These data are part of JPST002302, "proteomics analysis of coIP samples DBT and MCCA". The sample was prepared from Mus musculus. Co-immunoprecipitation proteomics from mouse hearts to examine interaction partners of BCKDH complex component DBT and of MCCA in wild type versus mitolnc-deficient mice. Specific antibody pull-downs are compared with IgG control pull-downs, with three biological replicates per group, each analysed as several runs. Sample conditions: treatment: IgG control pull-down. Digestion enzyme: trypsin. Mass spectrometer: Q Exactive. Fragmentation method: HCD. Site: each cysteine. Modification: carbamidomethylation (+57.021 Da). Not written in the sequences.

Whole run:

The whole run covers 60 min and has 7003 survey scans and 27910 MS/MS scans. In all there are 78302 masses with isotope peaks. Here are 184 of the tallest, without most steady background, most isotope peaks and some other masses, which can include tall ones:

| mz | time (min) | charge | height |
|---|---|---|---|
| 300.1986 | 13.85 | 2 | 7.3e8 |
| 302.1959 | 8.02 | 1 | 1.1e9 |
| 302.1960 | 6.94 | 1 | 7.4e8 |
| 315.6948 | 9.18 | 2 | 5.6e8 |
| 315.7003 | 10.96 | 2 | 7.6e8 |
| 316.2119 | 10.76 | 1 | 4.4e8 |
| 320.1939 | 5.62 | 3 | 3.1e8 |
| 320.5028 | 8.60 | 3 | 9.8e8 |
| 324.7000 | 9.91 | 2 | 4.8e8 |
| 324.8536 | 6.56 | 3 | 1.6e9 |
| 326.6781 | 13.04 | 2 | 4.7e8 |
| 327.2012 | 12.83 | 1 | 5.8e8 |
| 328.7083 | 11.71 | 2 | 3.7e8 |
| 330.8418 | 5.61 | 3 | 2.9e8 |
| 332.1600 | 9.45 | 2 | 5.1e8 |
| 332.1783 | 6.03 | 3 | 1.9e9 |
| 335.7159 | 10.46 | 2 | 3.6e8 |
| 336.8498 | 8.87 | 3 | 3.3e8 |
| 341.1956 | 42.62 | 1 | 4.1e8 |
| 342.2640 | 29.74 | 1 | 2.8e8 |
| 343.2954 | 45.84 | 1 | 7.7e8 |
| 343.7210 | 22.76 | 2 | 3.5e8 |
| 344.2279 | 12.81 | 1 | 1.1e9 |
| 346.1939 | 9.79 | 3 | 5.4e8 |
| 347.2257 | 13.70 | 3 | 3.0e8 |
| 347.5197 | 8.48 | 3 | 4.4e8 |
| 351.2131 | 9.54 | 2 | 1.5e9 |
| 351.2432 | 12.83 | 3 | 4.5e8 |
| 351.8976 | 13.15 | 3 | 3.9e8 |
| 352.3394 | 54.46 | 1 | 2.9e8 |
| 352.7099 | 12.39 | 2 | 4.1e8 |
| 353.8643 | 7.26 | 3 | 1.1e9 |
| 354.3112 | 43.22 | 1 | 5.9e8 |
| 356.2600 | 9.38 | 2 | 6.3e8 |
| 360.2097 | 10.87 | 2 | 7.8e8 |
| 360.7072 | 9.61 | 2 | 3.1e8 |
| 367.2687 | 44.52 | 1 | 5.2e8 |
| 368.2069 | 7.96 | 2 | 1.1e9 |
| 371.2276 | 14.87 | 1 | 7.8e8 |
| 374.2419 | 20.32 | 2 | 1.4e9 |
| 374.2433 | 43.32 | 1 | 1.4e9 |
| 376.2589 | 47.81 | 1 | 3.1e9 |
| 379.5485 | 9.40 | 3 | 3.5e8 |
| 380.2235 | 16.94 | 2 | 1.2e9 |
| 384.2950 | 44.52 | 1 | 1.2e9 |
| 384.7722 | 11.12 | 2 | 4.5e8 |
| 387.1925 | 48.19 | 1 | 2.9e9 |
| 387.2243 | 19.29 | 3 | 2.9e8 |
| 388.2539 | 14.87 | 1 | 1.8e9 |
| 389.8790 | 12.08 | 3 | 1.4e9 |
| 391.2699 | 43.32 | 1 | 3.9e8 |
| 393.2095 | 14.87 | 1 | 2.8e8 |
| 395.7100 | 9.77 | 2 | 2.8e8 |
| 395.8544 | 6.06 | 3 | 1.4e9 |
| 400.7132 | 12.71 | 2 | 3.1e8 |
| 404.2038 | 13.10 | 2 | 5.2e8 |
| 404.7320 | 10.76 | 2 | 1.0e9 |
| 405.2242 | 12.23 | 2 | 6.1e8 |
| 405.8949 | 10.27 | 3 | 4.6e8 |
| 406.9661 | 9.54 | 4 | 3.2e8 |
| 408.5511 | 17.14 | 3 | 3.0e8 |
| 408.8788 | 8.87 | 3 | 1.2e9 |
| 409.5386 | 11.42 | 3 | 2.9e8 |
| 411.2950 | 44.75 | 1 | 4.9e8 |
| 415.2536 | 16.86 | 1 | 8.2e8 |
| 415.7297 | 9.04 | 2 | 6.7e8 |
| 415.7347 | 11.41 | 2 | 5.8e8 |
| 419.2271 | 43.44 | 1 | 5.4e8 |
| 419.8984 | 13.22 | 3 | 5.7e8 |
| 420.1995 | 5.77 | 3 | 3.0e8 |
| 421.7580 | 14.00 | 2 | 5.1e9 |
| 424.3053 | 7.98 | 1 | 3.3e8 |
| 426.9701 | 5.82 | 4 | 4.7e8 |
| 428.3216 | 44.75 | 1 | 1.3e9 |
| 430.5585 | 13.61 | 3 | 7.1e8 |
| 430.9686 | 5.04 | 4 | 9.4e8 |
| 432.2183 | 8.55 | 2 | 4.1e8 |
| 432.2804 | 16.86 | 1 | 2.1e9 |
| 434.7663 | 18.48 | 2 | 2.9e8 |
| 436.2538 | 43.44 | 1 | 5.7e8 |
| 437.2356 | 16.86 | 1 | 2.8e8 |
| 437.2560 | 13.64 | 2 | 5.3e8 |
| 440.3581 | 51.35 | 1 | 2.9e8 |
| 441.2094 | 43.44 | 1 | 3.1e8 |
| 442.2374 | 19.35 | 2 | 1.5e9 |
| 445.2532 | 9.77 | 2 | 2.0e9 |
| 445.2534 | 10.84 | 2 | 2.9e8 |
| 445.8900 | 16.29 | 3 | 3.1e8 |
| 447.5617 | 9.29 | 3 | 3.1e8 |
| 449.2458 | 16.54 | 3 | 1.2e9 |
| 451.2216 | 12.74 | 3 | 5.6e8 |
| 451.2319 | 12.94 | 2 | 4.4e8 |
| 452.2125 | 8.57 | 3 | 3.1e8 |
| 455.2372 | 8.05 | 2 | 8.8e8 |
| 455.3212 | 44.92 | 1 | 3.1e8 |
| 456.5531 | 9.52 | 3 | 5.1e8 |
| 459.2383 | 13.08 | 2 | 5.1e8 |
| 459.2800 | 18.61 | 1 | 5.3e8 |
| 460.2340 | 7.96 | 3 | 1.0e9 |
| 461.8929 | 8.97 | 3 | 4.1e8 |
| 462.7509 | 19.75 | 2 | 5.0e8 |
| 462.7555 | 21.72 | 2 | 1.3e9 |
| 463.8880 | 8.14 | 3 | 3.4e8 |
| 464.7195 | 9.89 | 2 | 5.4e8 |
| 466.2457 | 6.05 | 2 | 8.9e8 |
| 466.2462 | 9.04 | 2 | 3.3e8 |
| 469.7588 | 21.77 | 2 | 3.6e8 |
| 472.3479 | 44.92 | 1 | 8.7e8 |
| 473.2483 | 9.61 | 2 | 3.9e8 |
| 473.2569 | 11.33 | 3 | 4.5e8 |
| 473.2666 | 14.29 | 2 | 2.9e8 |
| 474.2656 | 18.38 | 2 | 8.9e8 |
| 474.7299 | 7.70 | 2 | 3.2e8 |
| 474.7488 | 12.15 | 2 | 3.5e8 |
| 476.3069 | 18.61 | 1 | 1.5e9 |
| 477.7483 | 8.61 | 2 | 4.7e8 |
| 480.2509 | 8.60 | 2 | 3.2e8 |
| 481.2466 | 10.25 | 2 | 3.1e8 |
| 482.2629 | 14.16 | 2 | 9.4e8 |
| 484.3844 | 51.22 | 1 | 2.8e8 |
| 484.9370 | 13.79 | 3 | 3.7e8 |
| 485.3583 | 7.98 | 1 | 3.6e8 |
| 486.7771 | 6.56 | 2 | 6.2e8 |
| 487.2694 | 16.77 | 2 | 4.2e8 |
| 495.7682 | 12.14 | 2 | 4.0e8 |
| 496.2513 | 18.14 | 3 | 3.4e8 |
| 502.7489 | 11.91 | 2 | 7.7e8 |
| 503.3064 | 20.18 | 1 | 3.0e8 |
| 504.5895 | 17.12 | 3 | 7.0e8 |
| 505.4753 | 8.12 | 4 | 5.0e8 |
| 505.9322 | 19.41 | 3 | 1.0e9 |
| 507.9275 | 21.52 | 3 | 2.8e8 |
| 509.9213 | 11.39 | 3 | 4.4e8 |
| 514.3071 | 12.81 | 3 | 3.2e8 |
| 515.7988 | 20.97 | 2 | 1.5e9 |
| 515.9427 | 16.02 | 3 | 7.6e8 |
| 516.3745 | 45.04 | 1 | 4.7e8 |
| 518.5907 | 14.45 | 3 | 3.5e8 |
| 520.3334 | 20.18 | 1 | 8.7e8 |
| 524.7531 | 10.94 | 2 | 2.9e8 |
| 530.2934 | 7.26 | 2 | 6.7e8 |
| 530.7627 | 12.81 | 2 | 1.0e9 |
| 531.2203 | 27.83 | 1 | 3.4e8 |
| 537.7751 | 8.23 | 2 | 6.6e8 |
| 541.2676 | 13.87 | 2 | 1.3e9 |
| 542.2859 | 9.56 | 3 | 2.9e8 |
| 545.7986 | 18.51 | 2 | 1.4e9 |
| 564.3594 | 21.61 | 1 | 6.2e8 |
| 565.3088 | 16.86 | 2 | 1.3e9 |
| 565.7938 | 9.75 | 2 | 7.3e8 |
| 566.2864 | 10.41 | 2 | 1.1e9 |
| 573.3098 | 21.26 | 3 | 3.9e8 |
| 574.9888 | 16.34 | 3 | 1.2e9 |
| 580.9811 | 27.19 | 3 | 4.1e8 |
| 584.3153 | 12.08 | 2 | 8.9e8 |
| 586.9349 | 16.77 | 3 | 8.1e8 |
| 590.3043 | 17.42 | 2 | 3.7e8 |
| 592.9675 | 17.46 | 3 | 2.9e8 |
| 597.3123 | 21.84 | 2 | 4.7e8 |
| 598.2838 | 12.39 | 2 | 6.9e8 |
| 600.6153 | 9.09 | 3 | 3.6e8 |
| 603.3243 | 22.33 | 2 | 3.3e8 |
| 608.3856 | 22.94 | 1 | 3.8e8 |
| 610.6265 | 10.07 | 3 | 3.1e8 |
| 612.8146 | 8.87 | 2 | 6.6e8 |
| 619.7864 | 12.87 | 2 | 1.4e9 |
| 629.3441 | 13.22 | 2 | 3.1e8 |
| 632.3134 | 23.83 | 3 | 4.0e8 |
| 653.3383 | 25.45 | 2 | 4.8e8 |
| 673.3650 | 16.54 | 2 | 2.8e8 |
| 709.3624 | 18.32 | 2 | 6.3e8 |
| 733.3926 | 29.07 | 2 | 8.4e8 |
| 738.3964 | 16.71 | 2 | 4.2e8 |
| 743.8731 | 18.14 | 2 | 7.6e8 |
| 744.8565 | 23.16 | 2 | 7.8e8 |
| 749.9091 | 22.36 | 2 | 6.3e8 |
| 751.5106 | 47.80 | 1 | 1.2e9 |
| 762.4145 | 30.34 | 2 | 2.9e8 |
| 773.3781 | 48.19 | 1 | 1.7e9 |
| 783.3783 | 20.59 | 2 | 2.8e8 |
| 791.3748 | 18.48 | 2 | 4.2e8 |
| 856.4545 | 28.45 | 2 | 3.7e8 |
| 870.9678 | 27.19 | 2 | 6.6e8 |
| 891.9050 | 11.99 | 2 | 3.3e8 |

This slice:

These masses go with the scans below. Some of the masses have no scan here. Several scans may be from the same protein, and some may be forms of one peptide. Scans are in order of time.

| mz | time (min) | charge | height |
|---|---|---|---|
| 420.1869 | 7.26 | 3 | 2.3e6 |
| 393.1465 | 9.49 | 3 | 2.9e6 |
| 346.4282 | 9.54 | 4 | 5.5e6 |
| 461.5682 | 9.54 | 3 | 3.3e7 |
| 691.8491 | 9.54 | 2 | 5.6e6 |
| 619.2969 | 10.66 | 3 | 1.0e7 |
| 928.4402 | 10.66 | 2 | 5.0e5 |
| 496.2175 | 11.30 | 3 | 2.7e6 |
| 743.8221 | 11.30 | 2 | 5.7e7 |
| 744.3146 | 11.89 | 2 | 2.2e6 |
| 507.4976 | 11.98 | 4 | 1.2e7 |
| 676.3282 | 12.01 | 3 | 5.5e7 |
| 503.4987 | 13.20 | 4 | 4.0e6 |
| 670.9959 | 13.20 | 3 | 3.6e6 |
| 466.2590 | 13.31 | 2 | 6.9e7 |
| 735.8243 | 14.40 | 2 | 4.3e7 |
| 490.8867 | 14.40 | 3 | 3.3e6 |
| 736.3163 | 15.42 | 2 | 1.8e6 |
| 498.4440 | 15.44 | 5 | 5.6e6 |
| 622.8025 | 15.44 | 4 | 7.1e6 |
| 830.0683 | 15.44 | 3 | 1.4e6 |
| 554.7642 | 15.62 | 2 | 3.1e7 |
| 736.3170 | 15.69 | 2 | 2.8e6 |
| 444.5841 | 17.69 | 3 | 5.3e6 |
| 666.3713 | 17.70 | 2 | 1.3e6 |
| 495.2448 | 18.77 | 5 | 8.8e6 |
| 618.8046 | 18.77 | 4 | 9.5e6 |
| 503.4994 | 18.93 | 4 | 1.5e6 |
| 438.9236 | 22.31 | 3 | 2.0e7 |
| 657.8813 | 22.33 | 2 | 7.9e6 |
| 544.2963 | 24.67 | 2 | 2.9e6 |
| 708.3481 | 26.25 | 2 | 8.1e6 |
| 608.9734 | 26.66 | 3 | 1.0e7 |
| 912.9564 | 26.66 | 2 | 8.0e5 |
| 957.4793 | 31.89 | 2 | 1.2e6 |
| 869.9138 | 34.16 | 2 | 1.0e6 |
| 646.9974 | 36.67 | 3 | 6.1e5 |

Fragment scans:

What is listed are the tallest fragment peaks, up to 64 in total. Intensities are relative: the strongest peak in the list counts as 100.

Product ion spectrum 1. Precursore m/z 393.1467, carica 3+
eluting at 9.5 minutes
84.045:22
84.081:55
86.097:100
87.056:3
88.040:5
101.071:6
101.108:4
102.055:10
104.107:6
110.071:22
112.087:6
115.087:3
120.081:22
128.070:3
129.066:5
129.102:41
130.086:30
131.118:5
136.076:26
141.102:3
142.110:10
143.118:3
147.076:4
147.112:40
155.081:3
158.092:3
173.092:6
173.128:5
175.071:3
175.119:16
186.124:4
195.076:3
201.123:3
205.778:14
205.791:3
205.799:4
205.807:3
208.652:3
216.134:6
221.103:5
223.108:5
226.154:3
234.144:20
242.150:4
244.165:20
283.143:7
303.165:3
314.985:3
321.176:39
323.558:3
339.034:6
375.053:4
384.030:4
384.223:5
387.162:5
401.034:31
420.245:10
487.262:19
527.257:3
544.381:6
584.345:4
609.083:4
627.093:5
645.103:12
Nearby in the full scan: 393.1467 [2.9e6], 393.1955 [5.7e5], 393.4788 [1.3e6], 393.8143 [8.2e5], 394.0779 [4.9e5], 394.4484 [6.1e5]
Matched peaks: imm. E-H2O 84.045, imm. K-NH3 84.081, imm. L/I 86.097, imm. D 88.040, imm. K 101.108, imm. E 102.055, y1-H2O 129.102, y1-NH3 130.086, y1 147.112, y2-H2O 216.134, y2 234.144, y3-H2O 303.165, y3 321.176, b3 401.034, y4 420.245, b5-H2O 627.093, b5 645.103
Interpretation: AEM(ox)EDLVSSK plus an iron(III) ion in place of three protons (+52.911 Da), site not determined (prob. 90%)

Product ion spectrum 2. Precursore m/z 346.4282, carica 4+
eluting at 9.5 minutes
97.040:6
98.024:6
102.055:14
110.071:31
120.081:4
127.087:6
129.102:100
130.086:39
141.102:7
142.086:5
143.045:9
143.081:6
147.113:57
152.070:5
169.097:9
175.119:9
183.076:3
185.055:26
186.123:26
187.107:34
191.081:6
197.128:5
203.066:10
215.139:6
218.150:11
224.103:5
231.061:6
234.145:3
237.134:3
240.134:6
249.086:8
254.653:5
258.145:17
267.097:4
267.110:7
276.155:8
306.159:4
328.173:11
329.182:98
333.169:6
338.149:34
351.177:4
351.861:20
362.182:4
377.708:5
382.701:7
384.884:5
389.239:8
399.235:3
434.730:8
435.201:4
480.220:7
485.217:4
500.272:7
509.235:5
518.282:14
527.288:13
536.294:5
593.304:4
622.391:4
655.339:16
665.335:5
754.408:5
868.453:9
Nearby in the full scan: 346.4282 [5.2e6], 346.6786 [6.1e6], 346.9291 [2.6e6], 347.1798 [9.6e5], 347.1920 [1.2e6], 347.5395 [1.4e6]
Matched peaks: imm. E 102.055, imm. H 110.071, y1-H2O 129.102, y1-NH3 130.086, y1 147.113, a2 203.066, b2 231.061, y2-H2O 258.145, y2 276.155, y5(2+) 328.173, NVH internal 351.177, y9(3+) 351.861, y6(2+) 377.708, y10(3+) 384.884, y3 389.239, VGKN internal 399.235, y7(2+) 434.730, NVHE internal 480.220, y4-H2O 500.272, HELE internal 509.235, y4 518.282, y9(2+) 527.288, y5 655.339, y6 754.408, y7 868.453
Interpretation: DDVGKNVHELEK (prob. 99%)

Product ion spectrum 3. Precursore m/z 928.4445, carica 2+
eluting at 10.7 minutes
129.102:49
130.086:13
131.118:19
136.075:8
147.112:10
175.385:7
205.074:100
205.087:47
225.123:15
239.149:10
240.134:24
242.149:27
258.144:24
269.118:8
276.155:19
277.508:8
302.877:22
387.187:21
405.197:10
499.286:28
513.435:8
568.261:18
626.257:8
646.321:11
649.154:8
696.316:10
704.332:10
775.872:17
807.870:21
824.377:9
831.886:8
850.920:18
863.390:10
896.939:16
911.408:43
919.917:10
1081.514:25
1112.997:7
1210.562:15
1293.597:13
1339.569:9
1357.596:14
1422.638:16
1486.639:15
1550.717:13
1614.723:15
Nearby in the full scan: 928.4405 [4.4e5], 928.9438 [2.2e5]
Matched peaks: y1-H2O 129.102, y1-NH3 130.086, imm. Y 136.075, y1 147.112, b2-NH3 225.123, b2 242.149, y2-H2O 258.144, y2 276.155, y3-H2O 387.187, y3 405.197, b4 499.286, y4 568.261, b5 646.321, y5 696.316, y13-CH4SO(2+) 775.872, y13(2+) 807.870, y6 824.377, y14-NH3(2+) 863.390, y7 911.408, precursor-NH3(2+) 919.917, y9 1081.514, y10 1210.562, y11-CH4SO 1293.597, y11-H2O 1339.569, y11 1357.596, y12-CH4SO 1422.638, y12 1486.639, y13 1614.723
Interpretation: LQKEM(ox)EGLSQQYEEK (prob. 99%)

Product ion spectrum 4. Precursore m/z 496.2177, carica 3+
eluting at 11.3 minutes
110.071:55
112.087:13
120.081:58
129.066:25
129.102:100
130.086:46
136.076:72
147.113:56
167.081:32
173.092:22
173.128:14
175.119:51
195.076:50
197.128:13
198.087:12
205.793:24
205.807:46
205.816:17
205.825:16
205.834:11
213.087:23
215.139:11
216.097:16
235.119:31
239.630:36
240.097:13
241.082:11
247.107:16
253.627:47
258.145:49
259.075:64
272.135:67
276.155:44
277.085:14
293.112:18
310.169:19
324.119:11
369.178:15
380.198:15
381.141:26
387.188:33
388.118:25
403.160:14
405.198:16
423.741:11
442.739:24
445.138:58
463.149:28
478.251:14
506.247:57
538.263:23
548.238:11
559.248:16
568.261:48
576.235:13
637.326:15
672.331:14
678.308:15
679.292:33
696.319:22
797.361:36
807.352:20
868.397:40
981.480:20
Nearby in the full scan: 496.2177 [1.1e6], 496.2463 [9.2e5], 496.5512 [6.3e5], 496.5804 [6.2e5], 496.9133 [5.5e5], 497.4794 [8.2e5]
Compared with scan 3, the neutral mass is about 369.24 Da lighter. Recurring here: that scan's y1, y2, y3, y4 and y5. Moved by the same mass: scan 3's b5 to 277.085 (b2 here).
Matched peaks: y1-H2O 129.102, y1-NH3 130.086, imm. Y 136.076, y1 147.113, b2-CH4SO 213.087, y2-H2O 258.145, b2-H2O 259.075, y2 276.155, b2 277.085, y3-H2O 387.188, b3-H2O 388.118, y3 405.198, b4-H2O 445.138, b4 463.149, a5 548.238, y4 568.261, b5 576.235, y5-H2O 678.308, y5 696.319, y6-NH3 807.352
Interpretation: EM(ox)EGLSQQYEEK (prob. 99%)
Apparently also in the isolation window: RDPHLACVAYER (3+, m/z 496.25): y1 175.119, b2 272.135, b4 506.247, y4 538.263, y5 637.326, y6 797.361, y7 868.397, y8 981.480

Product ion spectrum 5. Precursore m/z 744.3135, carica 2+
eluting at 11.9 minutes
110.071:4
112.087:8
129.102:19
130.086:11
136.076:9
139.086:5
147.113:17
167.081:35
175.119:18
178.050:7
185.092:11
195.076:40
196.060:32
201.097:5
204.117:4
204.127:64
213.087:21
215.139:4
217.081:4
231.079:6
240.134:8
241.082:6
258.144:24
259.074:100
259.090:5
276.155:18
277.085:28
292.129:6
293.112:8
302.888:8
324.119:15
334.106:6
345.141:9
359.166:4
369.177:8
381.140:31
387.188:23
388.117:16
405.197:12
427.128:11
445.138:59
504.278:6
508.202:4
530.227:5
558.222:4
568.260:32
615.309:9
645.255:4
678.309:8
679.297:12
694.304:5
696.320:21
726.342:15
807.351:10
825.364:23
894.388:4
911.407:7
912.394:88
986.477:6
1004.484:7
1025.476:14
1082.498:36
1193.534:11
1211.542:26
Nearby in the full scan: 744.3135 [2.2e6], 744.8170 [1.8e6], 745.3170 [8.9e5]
Compared with scan 4, this peptide measures about 0.98 Da heavier. Shared peaks include that scan's b2, y1, y2, y3, y4 and y5.
Matched peaks: y1-H2O 129.102, y1-NH3 130.086, imm. Y 136.076, y1 147.113, b2-CH4SO 213.087, SQ(deam) internal 217.081, EE-H2O internal 241.082, y2-H2O 258.144, b2-H2O 259.074, EE internal 259.090, y2 276.155, b2 277.085, QY internal 292.129, YE internal 293.112, M(ox)EG internal 334.106, SQ(deam)Q internal 345.141, y3-H2O 387.188, b3-H2O 388.117, y3 405.197, b4-H2O 445.138, SQ(deam)QY internal 508.202, b5-H2O 558.222, y4 568.260, b6-H2O 645.255, y5-H2O 678.309, y5-NH3 679.297, y5 696.320, y6-H2O 807.351, y6 825.364, y7-H2O 894.388, y7 912.394, y8 1025.476, y9 1082.498, y10-H2O 1193.534, y10 1211.542
Interpretation: EM(ox)EGLSQ(deam)QYEEK (prob. 99%)

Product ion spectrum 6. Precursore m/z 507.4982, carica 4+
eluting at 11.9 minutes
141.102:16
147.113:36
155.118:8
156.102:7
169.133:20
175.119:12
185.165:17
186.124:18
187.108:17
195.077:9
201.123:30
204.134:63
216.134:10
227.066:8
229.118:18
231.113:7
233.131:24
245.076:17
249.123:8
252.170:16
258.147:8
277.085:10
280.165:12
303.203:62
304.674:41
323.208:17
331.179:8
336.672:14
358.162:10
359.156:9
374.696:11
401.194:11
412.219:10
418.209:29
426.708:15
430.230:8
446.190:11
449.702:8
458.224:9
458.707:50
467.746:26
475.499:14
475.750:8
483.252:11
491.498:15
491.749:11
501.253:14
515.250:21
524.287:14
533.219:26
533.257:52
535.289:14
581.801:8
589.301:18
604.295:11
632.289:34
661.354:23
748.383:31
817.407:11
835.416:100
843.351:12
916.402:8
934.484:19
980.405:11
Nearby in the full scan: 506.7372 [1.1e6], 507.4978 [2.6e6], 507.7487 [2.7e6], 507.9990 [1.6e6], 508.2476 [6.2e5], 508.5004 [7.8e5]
Matched peaks: y1 147.113, y2-H2O 186.124, y2-NH3 187.108, DL-CO internal 201.123, y2 204.134, SK internal 216.134, ED-H2O internal 227.066, DL internal 229.118, a2 233.131, ED internal 245.076, EM(ox) internal 277.085, y3 303.203, y6(2+) 331.179, EDL internal 358.162, KDD internal 359.156, y7(2+) 374.696, y8(2+) 418.209, SKDD internal 446.190, KDDV internal 458.224, y9(2+) 467.746, precursor-CH4SO(4+) 491.498, precursor-CH4SO(4+) iso1 491.749, y5-H2O 515.250, y10(2+) 524.287, y5 533.257, y11(2+) 581.801, b5 589.301, y6 661.354, y7 748.383, y8-H2O 817.407, y8 835.416, b8-CH4SO 916.402, y9 934.484, b8 980.405
Interpretation: M(ox)LKAEM(ox)EDLVSSKDDVGK (prob. 99%)

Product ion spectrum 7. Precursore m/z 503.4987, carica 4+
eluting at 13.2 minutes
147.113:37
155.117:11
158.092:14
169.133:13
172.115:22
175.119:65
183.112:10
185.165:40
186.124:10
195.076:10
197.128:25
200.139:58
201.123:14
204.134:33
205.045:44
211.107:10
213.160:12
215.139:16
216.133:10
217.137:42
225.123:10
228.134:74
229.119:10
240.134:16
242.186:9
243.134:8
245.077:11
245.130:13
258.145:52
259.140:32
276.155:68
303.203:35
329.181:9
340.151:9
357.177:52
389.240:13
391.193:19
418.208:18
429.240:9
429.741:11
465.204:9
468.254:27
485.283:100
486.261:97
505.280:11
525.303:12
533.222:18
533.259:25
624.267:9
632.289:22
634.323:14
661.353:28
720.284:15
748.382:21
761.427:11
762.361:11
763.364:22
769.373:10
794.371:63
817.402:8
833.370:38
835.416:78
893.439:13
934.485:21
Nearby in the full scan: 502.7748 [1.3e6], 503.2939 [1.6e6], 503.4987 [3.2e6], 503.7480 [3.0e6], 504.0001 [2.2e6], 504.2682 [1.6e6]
Relative to scan 6, the neutral mass is about 16.00 Da lighter. The peaks in common include that scan's y2, y3, y5, y6, y7, y8, y8(2+) and y9.
Matched peaks: y1 147.113, y2-H2O 186.124, y2 204.134, a2 217.137, b2 245.130, y3 303.203, KAE internal 329.181, y8(2+) 418.208, y5 533.259, y6 661.353, y7 748.382, y8-H2O 817.402, y8 835.416, y9 934.485
Interpretation: MLKAEM(ox)EDLVSSKDDVGK (prob. 95%)

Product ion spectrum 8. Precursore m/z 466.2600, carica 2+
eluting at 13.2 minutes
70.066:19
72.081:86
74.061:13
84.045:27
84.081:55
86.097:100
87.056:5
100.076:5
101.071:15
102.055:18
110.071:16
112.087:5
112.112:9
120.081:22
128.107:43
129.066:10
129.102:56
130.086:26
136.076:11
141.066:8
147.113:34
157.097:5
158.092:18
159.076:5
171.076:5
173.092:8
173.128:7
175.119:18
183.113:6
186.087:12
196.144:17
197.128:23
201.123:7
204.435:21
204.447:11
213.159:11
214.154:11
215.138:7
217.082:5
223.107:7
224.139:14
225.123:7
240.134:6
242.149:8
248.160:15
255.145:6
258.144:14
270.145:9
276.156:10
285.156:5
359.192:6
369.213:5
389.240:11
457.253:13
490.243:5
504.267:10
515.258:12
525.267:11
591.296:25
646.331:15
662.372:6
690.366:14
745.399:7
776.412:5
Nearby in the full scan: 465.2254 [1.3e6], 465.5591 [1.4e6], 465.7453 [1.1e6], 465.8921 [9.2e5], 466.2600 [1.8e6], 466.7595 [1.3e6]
Matched peaks: imm. V 72.081, imm. E-H2O 84.045, imm. K-NH3 84.081, imm. L/I 86.097, a1 101.071, imm. E 102.055, y1-H2O 129.102, y1-NH3 130.086, y1 147.113, a2 214.154, b2-H2O 224.139, b2-NH3 225.123, b2 242.149, y2-H2O 258.144, y2 276.156, y3 389.240, precursor-H2O(2+) 457.253, y4 504.267, b5-H2O 525.267, y5 591.296, y6 690.366
Interpretation: QIVSN(deam)LEK (prob. 50%); alternatively QLVSN(deam)LEK (prob. 50%)
The I/L forms fit the peaks equally well.

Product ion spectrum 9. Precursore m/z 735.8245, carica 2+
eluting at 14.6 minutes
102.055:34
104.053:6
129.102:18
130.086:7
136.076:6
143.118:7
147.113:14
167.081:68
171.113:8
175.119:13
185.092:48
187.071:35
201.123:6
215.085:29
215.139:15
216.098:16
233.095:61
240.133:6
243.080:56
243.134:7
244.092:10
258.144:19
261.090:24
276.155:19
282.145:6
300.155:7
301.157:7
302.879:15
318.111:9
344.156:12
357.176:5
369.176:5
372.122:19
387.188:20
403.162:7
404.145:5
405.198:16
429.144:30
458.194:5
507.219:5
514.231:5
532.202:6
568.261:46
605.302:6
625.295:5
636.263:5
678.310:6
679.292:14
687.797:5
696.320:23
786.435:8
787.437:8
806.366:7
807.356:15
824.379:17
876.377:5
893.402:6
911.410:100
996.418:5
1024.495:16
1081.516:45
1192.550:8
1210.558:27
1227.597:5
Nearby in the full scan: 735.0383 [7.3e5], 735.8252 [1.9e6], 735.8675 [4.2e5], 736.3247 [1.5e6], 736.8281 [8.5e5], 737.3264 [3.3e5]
Against scan 4, this peptide measures about 16.00 Da lighter. The peaks in common include scan 4's y1, y2, y3, y4 and y5. Shifted by that mass: that scan's b2 to 261.090.
Matched peaks: a1 102.055, imm. M 104.053, y1-H2O 129.102, y1-NH3 130.086, imm. Y 136.076, GL-CO internal 143.118, y1 147.113, GL internal 171.113, EG internal 187.071, LS internal 201.123, SQ internal 216.098, a2 233.095, b2-H2O 243.080, y2-H2O 258.144, b2 261.090, y2 276.155, EGL-H2O internal 282.145, EGL internal 300.155, MEG internal 318.111, SQQ internal 344.156, b3-H2O 372.122, y3-H2O 387.188, y3 405.198, b4-H2O 429.144, SQQY internal 507.219, y4 568.261, y5-H2O 678.310, y5-NH3 679.292, y5 696.320, y6-H2O 806.366, y6-NH3 807.356, y6 824.379, y7-H2O 893.402, y7 911.410, y8 1024.495, y9 1081.516, y10-H2O 1192.550, y10 1210.558
Interpretation: EMEGLSQQYEEK (prob. 99%)

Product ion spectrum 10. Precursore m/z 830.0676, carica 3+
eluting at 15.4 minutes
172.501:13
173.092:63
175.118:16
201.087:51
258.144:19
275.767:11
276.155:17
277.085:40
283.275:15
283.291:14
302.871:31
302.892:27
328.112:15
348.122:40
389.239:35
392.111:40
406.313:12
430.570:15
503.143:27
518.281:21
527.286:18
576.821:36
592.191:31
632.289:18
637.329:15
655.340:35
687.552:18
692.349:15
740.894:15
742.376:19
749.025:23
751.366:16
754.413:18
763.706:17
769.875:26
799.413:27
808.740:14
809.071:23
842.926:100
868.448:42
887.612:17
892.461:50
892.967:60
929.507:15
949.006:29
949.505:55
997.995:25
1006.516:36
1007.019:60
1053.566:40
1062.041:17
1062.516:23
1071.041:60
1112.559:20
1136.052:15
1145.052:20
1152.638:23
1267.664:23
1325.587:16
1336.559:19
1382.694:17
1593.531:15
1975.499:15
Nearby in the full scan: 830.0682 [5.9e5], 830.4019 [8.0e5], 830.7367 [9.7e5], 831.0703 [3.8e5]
Against scan 2, this peptide measures about 1105.50 Da heavier. Recurring here: scan 2's y2, y3, y4, y5, y6, y7 and y9(2+). Moved by the same mass: scan 2's b2 to 1336.559 (b12 here).
Matched peaks: a2 173.092, b2 201.087, y2-H2O 258.144, y2 276.155, EM(ox) internal 277.085, b3 348.122, y3 389.239, M(ox)ED internal 392.111, y4 518.281, y9(2+) 527.286, y10(2+) 576.821, b5 592.191, y5-H2O 637.329, y5 655.340, y6 754.413, y14(2+) 799.413, y15(2+) 842.926, y7 868.448, y16(2+) 892.461, y16(2+) iso1 892.967, y17(2+) 949.006, y17(2+) iso1 949.505, y18-NH3(2+) 997.995, y18(2+) 1006.516, y18(2+) iso1 1007.019, y9 1053.566, y19-H2O(2+) 1062.041, y19-NH3(2+) 1062.516, y19(2+) 1071.041, y20-NH3(2+) 1136.052, y10 1152.638, y11 1267.664, b12 1336.559, y12 1382.694
Interpretation: AEM(ox)EDLVSSKDDVGKNVHELEK (prob. 99%)

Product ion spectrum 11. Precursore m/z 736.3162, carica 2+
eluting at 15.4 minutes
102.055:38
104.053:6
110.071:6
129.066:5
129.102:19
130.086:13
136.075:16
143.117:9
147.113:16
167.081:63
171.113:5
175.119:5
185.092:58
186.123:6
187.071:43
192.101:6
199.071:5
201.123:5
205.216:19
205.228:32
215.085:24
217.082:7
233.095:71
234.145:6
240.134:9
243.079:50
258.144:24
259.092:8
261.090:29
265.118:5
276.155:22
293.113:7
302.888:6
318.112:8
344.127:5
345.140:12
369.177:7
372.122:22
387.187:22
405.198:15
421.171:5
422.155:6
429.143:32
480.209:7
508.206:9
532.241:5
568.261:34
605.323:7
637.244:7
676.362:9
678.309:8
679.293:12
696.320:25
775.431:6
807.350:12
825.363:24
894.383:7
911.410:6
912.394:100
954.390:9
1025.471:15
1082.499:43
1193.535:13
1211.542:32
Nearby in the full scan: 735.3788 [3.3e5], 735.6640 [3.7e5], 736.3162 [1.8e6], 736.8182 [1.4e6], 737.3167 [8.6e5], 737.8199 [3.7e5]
Against scan 9, the neutral mass is about 0.98 Da heavier. Recurring here: scan 9's b2, y1, y2, y3, y4 and y5. Moved by the same mass: scan 9's y6 to 825.363, y7 to 912.394, y8 to 1025.471, y9 to 1082.499, y10 to 1211.542.
Matched peaks: a1 102.055, imm. M 104.053, y1-H2O 129.102, y1-NH3 130.086, imm. Y 136.075, GL-CO internal 143.117, y1 147.113, GL internal 171.113, EG internal 187.071, SQ(deam)-H2O internal 199.071, LS internal 201.123, SQ(deam) internal 217.082, a2 233.095, b2-H2O 243.079, y2-H2O 258.144, EE internal 259.092, b2 261.090, YE-CO internal 265.118, y2 276.155, YE internal 293.113, MEG internal 318.112, SQ(deam)Q internal 345.140, b3-H2O 372.122, y3-H2O 387.187, y3 405.198, Q(deam)QY internal 421.171, YEE internal 422.155, b4-H2O 429.143, SQ(deam)QY internal 508.206, y4 568.261, y5-H2O 678.309, y5-NH3 679.293, y5 696.320, y6-H2O 807.350, y6 825.363, y7-H2O 894.383, y7 912.394, y8 1025.471, y9 1082.499, y10-H2O 1193.535, y10 1211.542
Interpretation: EMEGLSQ(deam)QYEEK (prob. 99%)

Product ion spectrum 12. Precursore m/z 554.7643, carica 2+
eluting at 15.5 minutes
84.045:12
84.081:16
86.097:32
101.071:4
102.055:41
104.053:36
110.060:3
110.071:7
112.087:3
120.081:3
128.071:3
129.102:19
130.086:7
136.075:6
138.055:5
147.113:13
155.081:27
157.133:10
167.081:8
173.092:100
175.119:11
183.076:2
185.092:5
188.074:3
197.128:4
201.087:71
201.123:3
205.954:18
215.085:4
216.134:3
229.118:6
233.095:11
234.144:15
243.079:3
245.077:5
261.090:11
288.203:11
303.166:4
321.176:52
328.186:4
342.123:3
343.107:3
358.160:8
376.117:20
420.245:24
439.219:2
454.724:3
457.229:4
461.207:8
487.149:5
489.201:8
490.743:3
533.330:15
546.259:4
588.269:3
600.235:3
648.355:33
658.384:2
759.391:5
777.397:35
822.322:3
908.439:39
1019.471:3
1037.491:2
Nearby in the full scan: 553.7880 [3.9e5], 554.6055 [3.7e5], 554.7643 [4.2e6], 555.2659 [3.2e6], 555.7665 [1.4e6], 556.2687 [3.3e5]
Compared with scan 1, this peptide measures about 68.90 Da lighter. Recurring here: scan 1's y1, y2, y3 and y4.
Matched peaks: imm. E-H2O 84.045, imm. K-NH3 84.081, imm. L/I 86.097, imm. E 102.055, imm. M 104.053, y1-H2O 129.102, y1-NH3 130.086, y1 147.113, a2 173.092, b2-H2O 183.076, b2 201.087, DL-CO internal 201.123, y2-H2O 216.134, DL internal 229.118, EM-CO internal 233.095, y2 234.144, EM-H2O internal 243.079, ED internal 245.077, EM internal 261.090, y3-H2O 303.166, y3 321.176, DLV internal 328.186, EDL internal 358.160, MED internal 376.117, y4 420.245, y8(2+) 454.724, EDLV internal 457.229, MEDL internal 489.201, y5 533.330, y6 648.355, y7-H2O 759.391, y7 777.397, y8 908.439, y9-H2O 1019.471
Interpretation: AEMEDLVSSK (prob. 99%)

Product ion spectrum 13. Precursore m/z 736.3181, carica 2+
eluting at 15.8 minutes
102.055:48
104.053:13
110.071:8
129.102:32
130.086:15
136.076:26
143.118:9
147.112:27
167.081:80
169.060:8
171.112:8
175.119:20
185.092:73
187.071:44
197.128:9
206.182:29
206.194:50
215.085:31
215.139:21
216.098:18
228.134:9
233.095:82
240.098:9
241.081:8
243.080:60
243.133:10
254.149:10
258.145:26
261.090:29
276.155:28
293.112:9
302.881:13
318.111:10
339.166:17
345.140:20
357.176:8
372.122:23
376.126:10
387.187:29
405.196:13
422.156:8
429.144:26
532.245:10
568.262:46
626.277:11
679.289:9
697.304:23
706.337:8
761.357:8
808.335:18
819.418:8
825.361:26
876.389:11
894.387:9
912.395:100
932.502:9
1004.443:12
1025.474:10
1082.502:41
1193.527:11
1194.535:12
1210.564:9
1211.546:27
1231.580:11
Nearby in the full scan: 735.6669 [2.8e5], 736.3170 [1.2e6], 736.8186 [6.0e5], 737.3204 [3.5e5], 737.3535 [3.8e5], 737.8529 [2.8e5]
The same precursor as scan 11 and at about the same time. A modification may sit on another residue here, which would move the fragments between the two sites. Recurring here: that scan's y2, y3, y4, y6, y7, y8, y9 and y10.
Matched peaks: a1 102.055, imm. M 104.053, y1-H2O 129.102, y1-NH3 130.086, imm. Y 136.076, GL-CO internal 143.118, y1 147.112, EG-H2O internal 169.060, GL internal 171.112, EG internal 187.071, SQ internal 216.098, a2 233.095, b2-H2O 243.080, y2-H2O 258.145, b2 261.090, y2 276.155, Q(deam)Y internal 293.112, MEG internal 318.111, SQQ(deam) internal 345.140, b3-H2O 372.122, y3-H2O 387.187, y3 405.196, Q(deam)YE internal 422.156, b4-H2O 429.144, y4 568.262, y5-H2O 679.289, y5 697.304, y6-NH3 808.335, y6 825.361, y7-H2O 894.387, y7 912.395, y8 1025.474, y9 1082.502, y10-H2O 1193.527, y10-H2O iso1 1194.535, y10 1211.546
Interpretation: EMEGLSQQ(deam)YEEK (prob. 98%)

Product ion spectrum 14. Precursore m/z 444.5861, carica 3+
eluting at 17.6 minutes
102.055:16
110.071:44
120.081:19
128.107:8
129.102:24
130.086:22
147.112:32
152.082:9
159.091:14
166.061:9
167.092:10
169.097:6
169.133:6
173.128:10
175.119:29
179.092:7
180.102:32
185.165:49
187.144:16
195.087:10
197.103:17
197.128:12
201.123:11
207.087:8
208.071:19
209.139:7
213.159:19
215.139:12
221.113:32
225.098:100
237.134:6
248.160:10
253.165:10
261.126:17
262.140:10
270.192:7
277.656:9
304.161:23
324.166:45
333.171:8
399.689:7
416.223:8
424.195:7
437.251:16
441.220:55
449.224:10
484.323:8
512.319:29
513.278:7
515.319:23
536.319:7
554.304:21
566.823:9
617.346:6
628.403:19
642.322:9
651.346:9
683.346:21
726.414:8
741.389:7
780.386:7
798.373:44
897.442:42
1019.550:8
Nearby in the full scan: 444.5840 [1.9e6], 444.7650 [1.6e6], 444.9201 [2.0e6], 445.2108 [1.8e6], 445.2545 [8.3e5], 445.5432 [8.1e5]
Matched peaks: imm. E 102.055, y1-H2O 129.102, y1-NH3 130.086, y1 147.112, b2-NH3 253.165, b2 270.192, a4 484.323, b4 512.319, b6 726.414
Interpretation: LRLEVN(deam)M(ox)QALK (prob. 40%); alternatively LRLEVNM(ox)Q(deam)ALK (prob. 5%)
Localization is not certain.

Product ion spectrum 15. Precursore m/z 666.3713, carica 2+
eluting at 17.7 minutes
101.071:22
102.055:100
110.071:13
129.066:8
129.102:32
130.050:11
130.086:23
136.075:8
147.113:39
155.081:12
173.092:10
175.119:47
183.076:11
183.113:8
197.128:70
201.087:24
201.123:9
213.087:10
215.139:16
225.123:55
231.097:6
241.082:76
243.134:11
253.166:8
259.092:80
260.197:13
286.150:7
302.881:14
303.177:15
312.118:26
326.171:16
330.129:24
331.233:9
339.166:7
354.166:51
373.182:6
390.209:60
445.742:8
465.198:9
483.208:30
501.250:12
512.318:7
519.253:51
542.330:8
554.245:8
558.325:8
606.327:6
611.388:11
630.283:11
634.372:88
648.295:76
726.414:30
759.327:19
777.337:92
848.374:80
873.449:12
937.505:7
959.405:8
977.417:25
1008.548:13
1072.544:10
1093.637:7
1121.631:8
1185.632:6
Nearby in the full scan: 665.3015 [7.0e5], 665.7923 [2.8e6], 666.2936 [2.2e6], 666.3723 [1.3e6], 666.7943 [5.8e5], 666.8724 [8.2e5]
Matched peaks: imm. Q 101.071, imm. E 102.055, y1-H2O 129.102, y1-NH3 130.086, y1 147.113, b2-NH3 253.166, y2 260.197, y3 331.233, b4 512.318, y5-CH4SO 542.330, y5 606.327, b5 611.388, precursor-CH4SO(2+) 634.372, b6 726.414, b7 873.449, b8-CH4SO 937.505, b9-CH4SO 1008.548, b9 1072.544, b10-CH4SO 1121.631, b10 1185.632
Interpretation: LRLEVN(deam)M(ox)QALK (prob. 90%)

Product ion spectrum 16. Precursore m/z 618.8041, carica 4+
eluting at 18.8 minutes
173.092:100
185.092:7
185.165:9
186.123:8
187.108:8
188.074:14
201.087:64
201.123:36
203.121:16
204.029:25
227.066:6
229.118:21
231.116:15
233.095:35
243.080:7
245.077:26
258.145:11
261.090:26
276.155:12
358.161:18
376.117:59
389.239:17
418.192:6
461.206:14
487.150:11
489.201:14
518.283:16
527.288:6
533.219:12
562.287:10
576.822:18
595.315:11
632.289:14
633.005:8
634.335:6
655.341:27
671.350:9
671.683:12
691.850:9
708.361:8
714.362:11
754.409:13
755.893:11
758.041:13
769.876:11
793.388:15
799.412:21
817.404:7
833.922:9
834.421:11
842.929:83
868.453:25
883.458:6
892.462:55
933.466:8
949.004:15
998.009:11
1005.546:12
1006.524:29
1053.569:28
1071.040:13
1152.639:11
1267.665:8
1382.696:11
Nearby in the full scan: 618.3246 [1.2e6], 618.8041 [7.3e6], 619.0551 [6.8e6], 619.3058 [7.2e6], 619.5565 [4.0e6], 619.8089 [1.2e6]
Against scan 10, this peptide measures about 15.99 Da lighter. The peaks in common include scan 10's y11, y12, y14(2+), y15(2+), y16(2+), y17(2+), y18(2+) and y19(2+).
Matched peaks: a2 173.092, GK internal 186.123, VS internal 187.108, b2 201.087, DL-CO internal 201.123, ED-H2O internal 227.066, DL internal 229.118, EM-CO internal 233.095, EM-H2O internal 243.080, ED internal 245.077, y2-H2O 258.145, EM internal 261.090, y2 276.155, EDL internal 358.161, MED internal 376.117, y3 389.239, SSKD internal 418.192, MEDL internal 489.201, y4 518.283, y9(2+) 527.288, y15(3+) 562.287, y10(2+) 576.822, y16(3+) 595.315, y17(3+) 633.005, y11(2+) 634.335, y5 655.341, y18(3+) 671.350, y18(3+) iso1 671.683, y12(2+) 691.850, y19(3+) 714.362, y6 754.409, y13(2+) 755.893, y20(3+) 758.041, y14(2+) 799.412, y15-H2O(2+) 833.922, y15-NH3(2+) 834.421, y15(2+) 842.929, y7 868.453, y16-H2O(2+) 883.458, y16(2+) 892.462, y17(2+) 949.004, y18-NH3(2+) 998.009, y18(2+) 1006.524, y9 1053.569, y19(2+) 1071.040, y10 1152.639, y11 1267.665, y12 1382.696
Interpretation: AEMEDLVSSKDDVGKNVHELEK (prob. 99%)

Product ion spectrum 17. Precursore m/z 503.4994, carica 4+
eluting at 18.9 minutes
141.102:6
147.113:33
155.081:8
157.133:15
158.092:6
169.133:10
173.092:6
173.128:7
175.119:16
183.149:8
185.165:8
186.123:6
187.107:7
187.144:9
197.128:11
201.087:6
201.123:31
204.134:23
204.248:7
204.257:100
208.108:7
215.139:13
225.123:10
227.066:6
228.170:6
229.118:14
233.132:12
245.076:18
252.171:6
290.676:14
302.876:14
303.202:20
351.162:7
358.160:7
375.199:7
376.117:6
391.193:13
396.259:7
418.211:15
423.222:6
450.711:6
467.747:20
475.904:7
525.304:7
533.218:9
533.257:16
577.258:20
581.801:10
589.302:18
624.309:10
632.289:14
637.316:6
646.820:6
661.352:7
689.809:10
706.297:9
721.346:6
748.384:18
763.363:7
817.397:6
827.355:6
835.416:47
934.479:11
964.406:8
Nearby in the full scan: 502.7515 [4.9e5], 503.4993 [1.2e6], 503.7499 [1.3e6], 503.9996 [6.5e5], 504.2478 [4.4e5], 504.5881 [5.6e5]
The same precursor as scan 7, but 6 min later. A modification may sit on another residue here, which would move the fragments between the two sites. Recurring here: that scan's y2, y3, y5, y6, y7, y8, y8(2+) and y9.
Matched peaks: y1 147.113, y2-H2O 186.123, y2-NH3 187.107, b2-CH4SO 197.128, y2 204.134, a2 233.132, y3 303.202, EDL internal 358.160, MED internal 376.117, b4-CH4SO 396.259, y8(2+) 418.211, y9(2+) 467.747, b5-CH4SO 525.304, y5 533.257, y11(2+) 581.801, b5 589.302, y12-H2O(2+) 637.316, y6 661.352, y7 748.384, y8-H2O 817.397, y8 835.416, y9 934.479, b8 964.406
Interpretation: M(ox)LKAEMEDLVSSKDDVGK (prob. 90%); alternatively MLKAEM(ox)EDLVSSKDDVGK (prob. 10%)
Localization is not certain.

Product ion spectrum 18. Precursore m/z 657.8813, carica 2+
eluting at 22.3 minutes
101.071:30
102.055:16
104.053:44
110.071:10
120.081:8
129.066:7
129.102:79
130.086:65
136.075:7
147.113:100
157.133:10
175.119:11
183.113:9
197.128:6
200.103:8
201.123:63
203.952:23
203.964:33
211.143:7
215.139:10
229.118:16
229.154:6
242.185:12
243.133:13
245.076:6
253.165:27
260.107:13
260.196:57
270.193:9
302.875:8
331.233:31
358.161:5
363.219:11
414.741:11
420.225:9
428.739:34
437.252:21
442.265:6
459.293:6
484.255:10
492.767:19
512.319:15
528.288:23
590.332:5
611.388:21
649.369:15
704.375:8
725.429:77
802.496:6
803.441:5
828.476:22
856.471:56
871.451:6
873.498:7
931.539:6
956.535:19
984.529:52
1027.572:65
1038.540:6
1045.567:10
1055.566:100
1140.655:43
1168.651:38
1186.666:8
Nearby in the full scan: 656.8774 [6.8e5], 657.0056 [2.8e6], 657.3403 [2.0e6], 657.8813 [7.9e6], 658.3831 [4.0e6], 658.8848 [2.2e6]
Against scan 15, this peptide measures about 16.98 Da lighter. Recurring here: scan 15's b4, b5, y1, y2 and y3. Moved by the same mass: scan 15's b7 to 856.471, b9 to 1055.566, b10 to 1168.651.
Matched peaks: imm. Q 101.071, imm. E 102.055, imm. M 104.053, y1-H2O 129.102, y1-NH3 130.086, y1 147.113, QA internal 200.103, EV-CO internal 201.123, LE-CO internal 215.139, EV internal 229.118, y2-H2O 242.185, LE internal 243.133, b2-NH3 253.165, MQ internal 260.107, y2 260.196, b2 270.193, y3 331.233, b6(2+) 363.219, b7-NH3(2+) 420.225, b7(2+) 428.739, y4-NH3 442.265, y4 459.293, b8-NH3(2+) 484.255, b8(2+) 492.767, b4 512.319, b9(2+) 528.288, y5 590.332, b5 611.388, precursor-NH3(2+) 649.369, y6 704.375, b6 725.429, y7 803.441, a7 828.476, b7 856.471, a8 956.535, b8 984.529, a9 1027.572, b9-NH3 1038.540, y9 1045.567, b9 1055.566, a10 1140.655, b10 1168.651
Interpretation: LRLEVNMQALK (prob. 99%)

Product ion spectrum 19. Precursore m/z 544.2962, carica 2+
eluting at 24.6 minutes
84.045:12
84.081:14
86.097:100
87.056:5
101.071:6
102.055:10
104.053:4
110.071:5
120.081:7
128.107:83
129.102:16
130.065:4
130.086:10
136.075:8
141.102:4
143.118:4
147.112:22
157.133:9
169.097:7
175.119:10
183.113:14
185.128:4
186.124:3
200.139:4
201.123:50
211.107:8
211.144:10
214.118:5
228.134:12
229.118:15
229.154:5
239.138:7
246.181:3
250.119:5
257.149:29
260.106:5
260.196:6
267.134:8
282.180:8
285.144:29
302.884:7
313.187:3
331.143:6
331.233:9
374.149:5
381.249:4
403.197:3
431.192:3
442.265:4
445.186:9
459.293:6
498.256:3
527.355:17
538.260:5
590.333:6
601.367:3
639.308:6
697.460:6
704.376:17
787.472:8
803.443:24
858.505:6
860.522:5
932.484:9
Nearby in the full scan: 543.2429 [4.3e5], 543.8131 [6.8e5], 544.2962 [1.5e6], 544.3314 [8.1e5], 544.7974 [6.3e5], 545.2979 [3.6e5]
Relative to scan 18, this peptide measures about 227.17 Da lighter. The peaks in common include scan 18's y1, y2, y3, y4, y5, y6 and y7. Shifted by that mass: that scan's b4 to 285.144 (b2 here), b6 to 498.256 (b4 here).
Matched peaks: imm. E-H2O 84.045, imm. K-NH3 84.081, imm. L/I 86.097, imm. N 87.056, imm. Q 101.071, imm. E 102.055, imm. M 104.053, a1 128.107, y1-H2O 129.102, y1-NH3 130.086, y1 147.112, AL-CO internal 157.133, AL internal 185.128, VN-CO internal 186.124, EV-CO internal 201.123, EV-H2O internal 211.107, VN internal 214.118, EV internal 229.118, a2 257.149, MQ internal 260.106, y2 260.196, b2-H2O 267.134, b2 285.144, QAL internal 313.187, MQA internal 331.143, y3 331.233, NMQ internal 374.149, y4-NH3 442.265, NMQA internal 445.186, y4 459.293, b4 498.256, y5 590.333, y6 704.376, y7 803.443, y8 932.484
Interpretation: (ac)-LEVNMQALK (prob. 85%)

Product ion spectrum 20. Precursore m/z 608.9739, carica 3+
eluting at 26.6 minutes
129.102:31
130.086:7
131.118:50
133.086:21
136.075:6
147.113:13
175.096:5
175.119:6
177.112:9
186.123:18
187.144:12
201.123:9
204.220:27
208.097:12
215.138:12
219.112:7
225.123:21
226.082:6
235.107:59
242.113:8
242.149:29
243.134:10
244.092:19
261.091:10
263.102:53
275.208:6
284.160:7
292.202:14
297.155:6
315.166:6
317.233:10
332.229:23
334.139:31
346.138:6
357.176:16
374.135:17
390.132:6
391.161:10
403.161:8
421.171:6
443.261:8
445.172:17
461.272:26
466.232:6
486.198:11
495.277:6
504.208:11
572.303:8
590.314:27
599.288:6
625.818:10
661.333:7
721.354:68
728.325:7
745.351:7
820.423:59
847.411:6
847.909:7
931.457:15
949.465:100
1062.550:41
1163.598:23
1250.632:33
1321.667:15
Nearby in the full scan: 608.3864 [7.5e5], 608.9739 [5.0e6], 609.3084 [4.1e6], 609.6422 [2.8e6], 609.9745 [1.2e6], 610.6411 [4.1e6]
Matched peaks: y1-H2O 129.102, y1-NH3 130.086, y1 147.113, GK internal 186.123, TI-CO internal 187.144, TI internal 215.138, FA internal 219.112, b2-NH3 225.123, DF-CO internal 235.107, b2 242.149, IE internal 243.134, QD internal 244.092, ME internal 261.091, DF internal 263.102, y2 275.208, EGK-H2O internal 297.155, EGK internal 315.166, y3 332.229, DFA internal 334.139, b3 357.176, MEE internal 390.132, QDF internal 391.161, DFAS internal 421.171, y4-H2O 443.261, y4 461.272, y8-H2O(2+) 466.232, y5-H2O 572.303, y5 590.314, y11(2+) 625.818, y12(2+) 661.333, y6 721.354, b7-H2O 745.351, y7 820.423, y15-H2O(2+) 847.411, y15-H2O(2+) iso1 847.909, y8-H2O 931.457, y8 949.465, y9 1062.550, y10 1163.598, y11 1250.632, y12 1321.667
Interpretation: LQDFASTIEVMEEGKK (prob. 99%)

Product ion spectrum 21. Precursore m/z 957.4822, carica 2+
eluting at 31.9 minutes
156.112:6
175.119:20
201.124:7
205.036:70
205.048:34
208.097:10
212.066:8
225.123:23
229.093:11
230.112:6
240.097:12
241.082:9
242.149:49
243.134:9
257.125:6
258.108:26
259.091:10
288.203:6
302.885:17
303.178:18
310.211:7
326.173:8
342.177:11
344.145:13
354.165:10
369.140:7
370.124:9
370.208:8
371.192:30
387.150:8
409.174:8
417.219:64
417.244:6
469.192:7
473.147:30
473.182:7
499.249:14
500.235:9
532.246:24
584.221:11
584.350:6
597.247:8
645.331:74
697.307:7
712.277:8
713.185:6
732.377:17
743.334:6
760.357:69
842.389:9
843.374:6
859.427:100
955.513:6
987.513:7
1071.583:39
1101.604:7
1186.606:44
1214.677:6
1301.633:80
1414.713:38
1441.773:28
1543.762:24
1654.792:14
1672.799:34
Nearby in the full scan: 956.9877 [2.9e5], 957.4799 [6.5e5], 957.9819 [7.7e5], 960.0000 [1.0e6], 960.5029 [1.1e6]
Matched peaks: y1 175.119, b2-NH3 225.123, QQ(deam)-CO internal 230.112, Q(deam)E-H2O internal 241.082, b2 242.149, EL internal 243.134, QQ(deam) internal 258.108, Q(deam)E internal 259.091, y2 303.178, LDD internal 344.145, b3-NH3 354.165, QQ(deam)E-H2O internal 369.140, b3 371.192, QQ(deam)E internal 387.150, y3 417.219, b4 500.235, y4 532.246, y5 645.331, y6-NH3 743.334, y6 760.357, b7 843.374, y7 859.427, y9 1071.583, y10 1186.606, y11 1301.633, y12 1414.713, y13 1543.762, y14-H2O 1654.792, y14 1672.799
Interpretation: LQQ(deam)ELDDLVVDLDNQR (prob. 90%); alternatively LQQELDDLVVDLDNQR picked at isotope +1 (prob. 5%)
The 1 Da shift has two readings: isotope or deamidation.

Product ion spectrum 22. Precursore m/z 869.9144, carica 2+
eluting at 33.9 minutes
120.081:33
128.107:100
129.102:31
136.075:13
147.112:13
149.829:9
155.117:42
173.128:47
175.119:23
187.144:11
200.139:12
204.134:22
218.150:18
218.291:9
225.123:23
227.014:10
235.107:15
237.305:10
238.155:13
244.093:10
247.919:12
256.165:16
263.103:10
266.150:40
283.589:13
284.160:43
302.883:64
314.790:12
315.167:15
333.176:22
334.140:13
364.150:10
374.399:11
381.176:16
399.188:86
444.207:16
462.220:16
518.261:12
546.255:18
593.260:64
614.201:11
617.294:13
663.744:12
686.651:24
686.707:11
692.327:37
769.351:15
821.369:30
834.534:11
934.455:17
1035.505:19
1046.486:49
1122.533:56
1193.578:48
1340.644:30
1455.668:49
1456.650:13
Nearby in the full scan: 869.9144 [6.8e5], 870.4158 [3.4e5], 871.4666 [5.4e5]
Matched peaks: imm. F 120.081, a1 128.107, y1-H2O 129.102, y1 147.112, y2 204.134, DF-CO internal 235.107, QD internal 244.093, a2 256.165, DF internal 263.103, b2-H2O 266.150, b2 284.160, y3-H2O 315.167, y3 333.176, DFA internal 334.140, b3-H2O 381.176, b3 399.188, y4-H2O 444.207, y4 462.220, y9(2+) 518.261, b4 546.255, y5 593.260, b5 617.294, y6 692.327, y7 821.369, y8 934.455, y9 1035.505, y10 1122.533, y11 1193.578, y12 1340.644, y13 1455.668
Interpretation: (ac)-LQDFASTIEVMEEGK (prob. 80%)

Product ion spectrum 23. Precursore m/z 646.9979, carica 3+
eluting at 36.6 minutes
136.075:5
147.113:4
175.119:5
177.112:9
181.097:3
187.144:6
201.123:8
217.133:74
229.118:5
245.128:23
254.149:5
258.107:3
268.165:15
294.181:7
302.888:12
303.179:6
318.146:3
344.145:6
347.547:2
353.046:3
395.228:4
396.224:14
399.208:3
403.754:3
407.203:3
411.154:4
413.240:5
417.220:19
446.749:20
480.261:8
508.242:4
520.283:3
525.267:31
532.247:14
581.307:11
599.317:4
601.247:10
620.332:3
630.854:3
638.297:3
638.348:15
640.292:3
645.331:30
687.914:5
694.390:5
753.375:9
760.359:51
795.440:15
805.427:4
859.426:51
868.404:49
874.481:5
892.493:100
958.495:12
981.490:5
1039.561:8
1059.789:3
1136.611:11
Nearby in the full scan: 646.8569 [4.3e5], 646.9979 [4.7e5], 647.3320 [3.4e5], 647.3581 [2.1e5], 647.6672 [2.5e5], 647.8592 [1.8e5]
Compared with scan 21, the neutral mass is about 25.02 Da heavier. The peaks in common include scan 21's y1, y2, y3, y4, y5, y6 and y7. Moved by the same mass: that scan's b3 to 396.224, b4 to 525.267, b7 to 868.404.
Matched peaks: y1 175.119, LD-CO internal 201.123, LD internal 229.118, QE internal 258.107, b2 268.165, y2 303.179, LDD internal 344.145, b3 396.224, y3-H2O 399.208, y3 417.220, b4-NH3 508.242, b4 525.267, y4 532.247, b5 638.348, y5 645.331, b6 753.375, y6 760.359, y7 859.426, b7 868.404, y8 958.495, b8 981.490
Interpretation: (+26)-LQQELDDLVVDLDNQR (prob. 90%)

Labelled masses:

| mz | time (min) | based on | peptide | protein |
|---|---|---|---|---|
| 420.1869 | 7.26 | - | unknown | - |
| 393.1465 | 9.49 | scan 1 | AEM(ox)EDLVSSK, carrying an iron(III) ion in place of three protons (+52.911 Da) at an undetermined site | Myh11 |
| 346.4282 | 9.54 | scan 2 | DDVGKNVHELEK | Myh11 (or a close relative) |
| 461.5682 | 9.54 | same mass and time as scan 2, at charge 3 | DDVGKNVHELEK | Myh11 (or a close relative) |
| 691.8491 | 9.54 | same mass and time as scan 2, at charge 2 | DDVGKNVHELEK | Myh11 (or a close relative) |
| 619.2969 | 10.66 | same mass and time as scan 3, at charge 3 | LQKEM(ox)EGLSQQYEEK | Myh11 |
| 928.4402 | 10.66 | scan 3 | LQKEM(ox)EGLSQQYEEK | Myh11 |
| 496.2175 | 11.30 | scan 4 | EM(ox)EGLSQQYEEK | Myh11 |
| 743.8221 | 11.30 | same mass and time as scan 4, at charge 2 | EM(ox)EGLSQQYEEK | Myh11 |
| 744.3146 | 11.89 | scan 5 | EM(ox)EGLSQ(deam)QYEEK | Myh11 |
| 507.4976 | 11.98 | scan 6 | M(ox)LKAEM(ox)EDLVSSKDDVGK | Myh11 |
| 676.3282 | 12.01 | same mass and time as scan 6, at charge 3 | M(ox)LKAEM(ox)EDLVSSKDDVGK | Myh11 |
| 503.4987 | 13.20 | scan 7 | MLKAEM(ox)EDLVSSKDDVGK | Myh11 |
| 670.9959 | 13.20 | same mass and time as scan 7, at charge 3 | MLKAEM(ox)EDLVSSKDDVGK | Myh11 |
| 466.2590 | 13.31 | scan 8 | QIVSN(deam)LEK (I or L uncertain) | Myh11 (or a close relative) |
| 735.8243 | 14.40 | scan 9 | EMEGLSQQYEEK | Myh11 |
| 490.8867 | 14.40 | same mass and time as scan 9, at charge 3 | EMEGLSQQYEEK | Myh11 |
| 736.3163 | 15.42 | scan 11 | EMEGLSQ(deam)QYEEK | Myh11 |
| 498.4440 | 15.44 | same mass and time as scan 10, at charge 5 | AEM(ox)EDLVSSKDDVGKNVHELEK | Myh11 |
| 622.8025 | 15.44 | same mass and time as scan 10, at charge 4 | AEM(ox)EDLVSSKDDVGKNVHELEK | Myh11 |
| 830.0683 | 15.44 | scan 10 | AEM(ox)EDLVSSKDDVGKNVHELEK | Myh11 |
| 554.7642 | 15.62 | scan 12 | AEMEDLVSSK | Myh11 |
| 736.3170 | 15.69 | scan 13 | EMEGLSQQ(deam)YEEK | Myh11 |
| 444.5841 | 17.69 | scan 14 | LRLEVN(deam)M(ox)QALK (only a guess) | Myh11, if the peptide is right |
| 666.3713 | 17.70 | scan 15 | LRLEVN(deam)M(ox)QALK | Myh11 |
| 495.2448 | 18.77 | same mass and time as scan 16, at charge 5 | AEMEDLVSSKDDVGKNVHELEK | Myh11 |
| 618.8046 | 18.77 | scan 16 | AEMEDLVSSKDDVGKNVHELEK | Myh11 |
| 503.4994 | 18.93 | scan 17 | M(ox)LKAEMEDLVSSKDDVGK (site uncertain) | Myh11 |
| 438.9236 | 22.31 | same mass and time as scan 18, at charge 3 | LRLEVNMQALK | Myh11 |
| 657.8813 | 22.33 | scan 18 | LRLEVNMQALK | Myh11 |
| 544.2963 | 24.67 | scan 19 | (ac)-LEVNMQALK | Myh11 |
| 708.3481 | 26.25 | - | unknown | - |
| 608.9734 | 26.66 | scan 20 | LQDFASTIEVMEEGKK | Myh11 |
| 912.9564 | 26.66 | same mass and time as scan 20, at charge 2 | LQDFASTIEVMEEGKK | Myh11 |
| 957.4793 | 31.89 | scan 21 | LQQ(deam)ELDDLVVDLDNQR | Myh11 |
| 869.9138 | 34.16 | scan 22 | (ac)-LQDFASTIEVMEEGK (uncertain) | Myh11, if the peptide is right |
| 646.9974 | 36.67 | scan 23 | (+26)-LQQELDDLVVDLDNQR | Myh11 |

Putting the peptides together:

- Scans 1, 2, 3, 4, 5, 6, 7, 8, 9, 10, 11, 12, 13, 15, 16, 17, 18, 19, 20, 21 and 23: 11 peptides of Myosin-11 (Myh11, O08638). These scans cover residues 1380-1395, 1397-1411, 1425-1448, 1508-1532 and 1563-1573 of its 1972 residues. 2 of the peptides could also come from a close relative. Scans 14 and 22 may belong here too.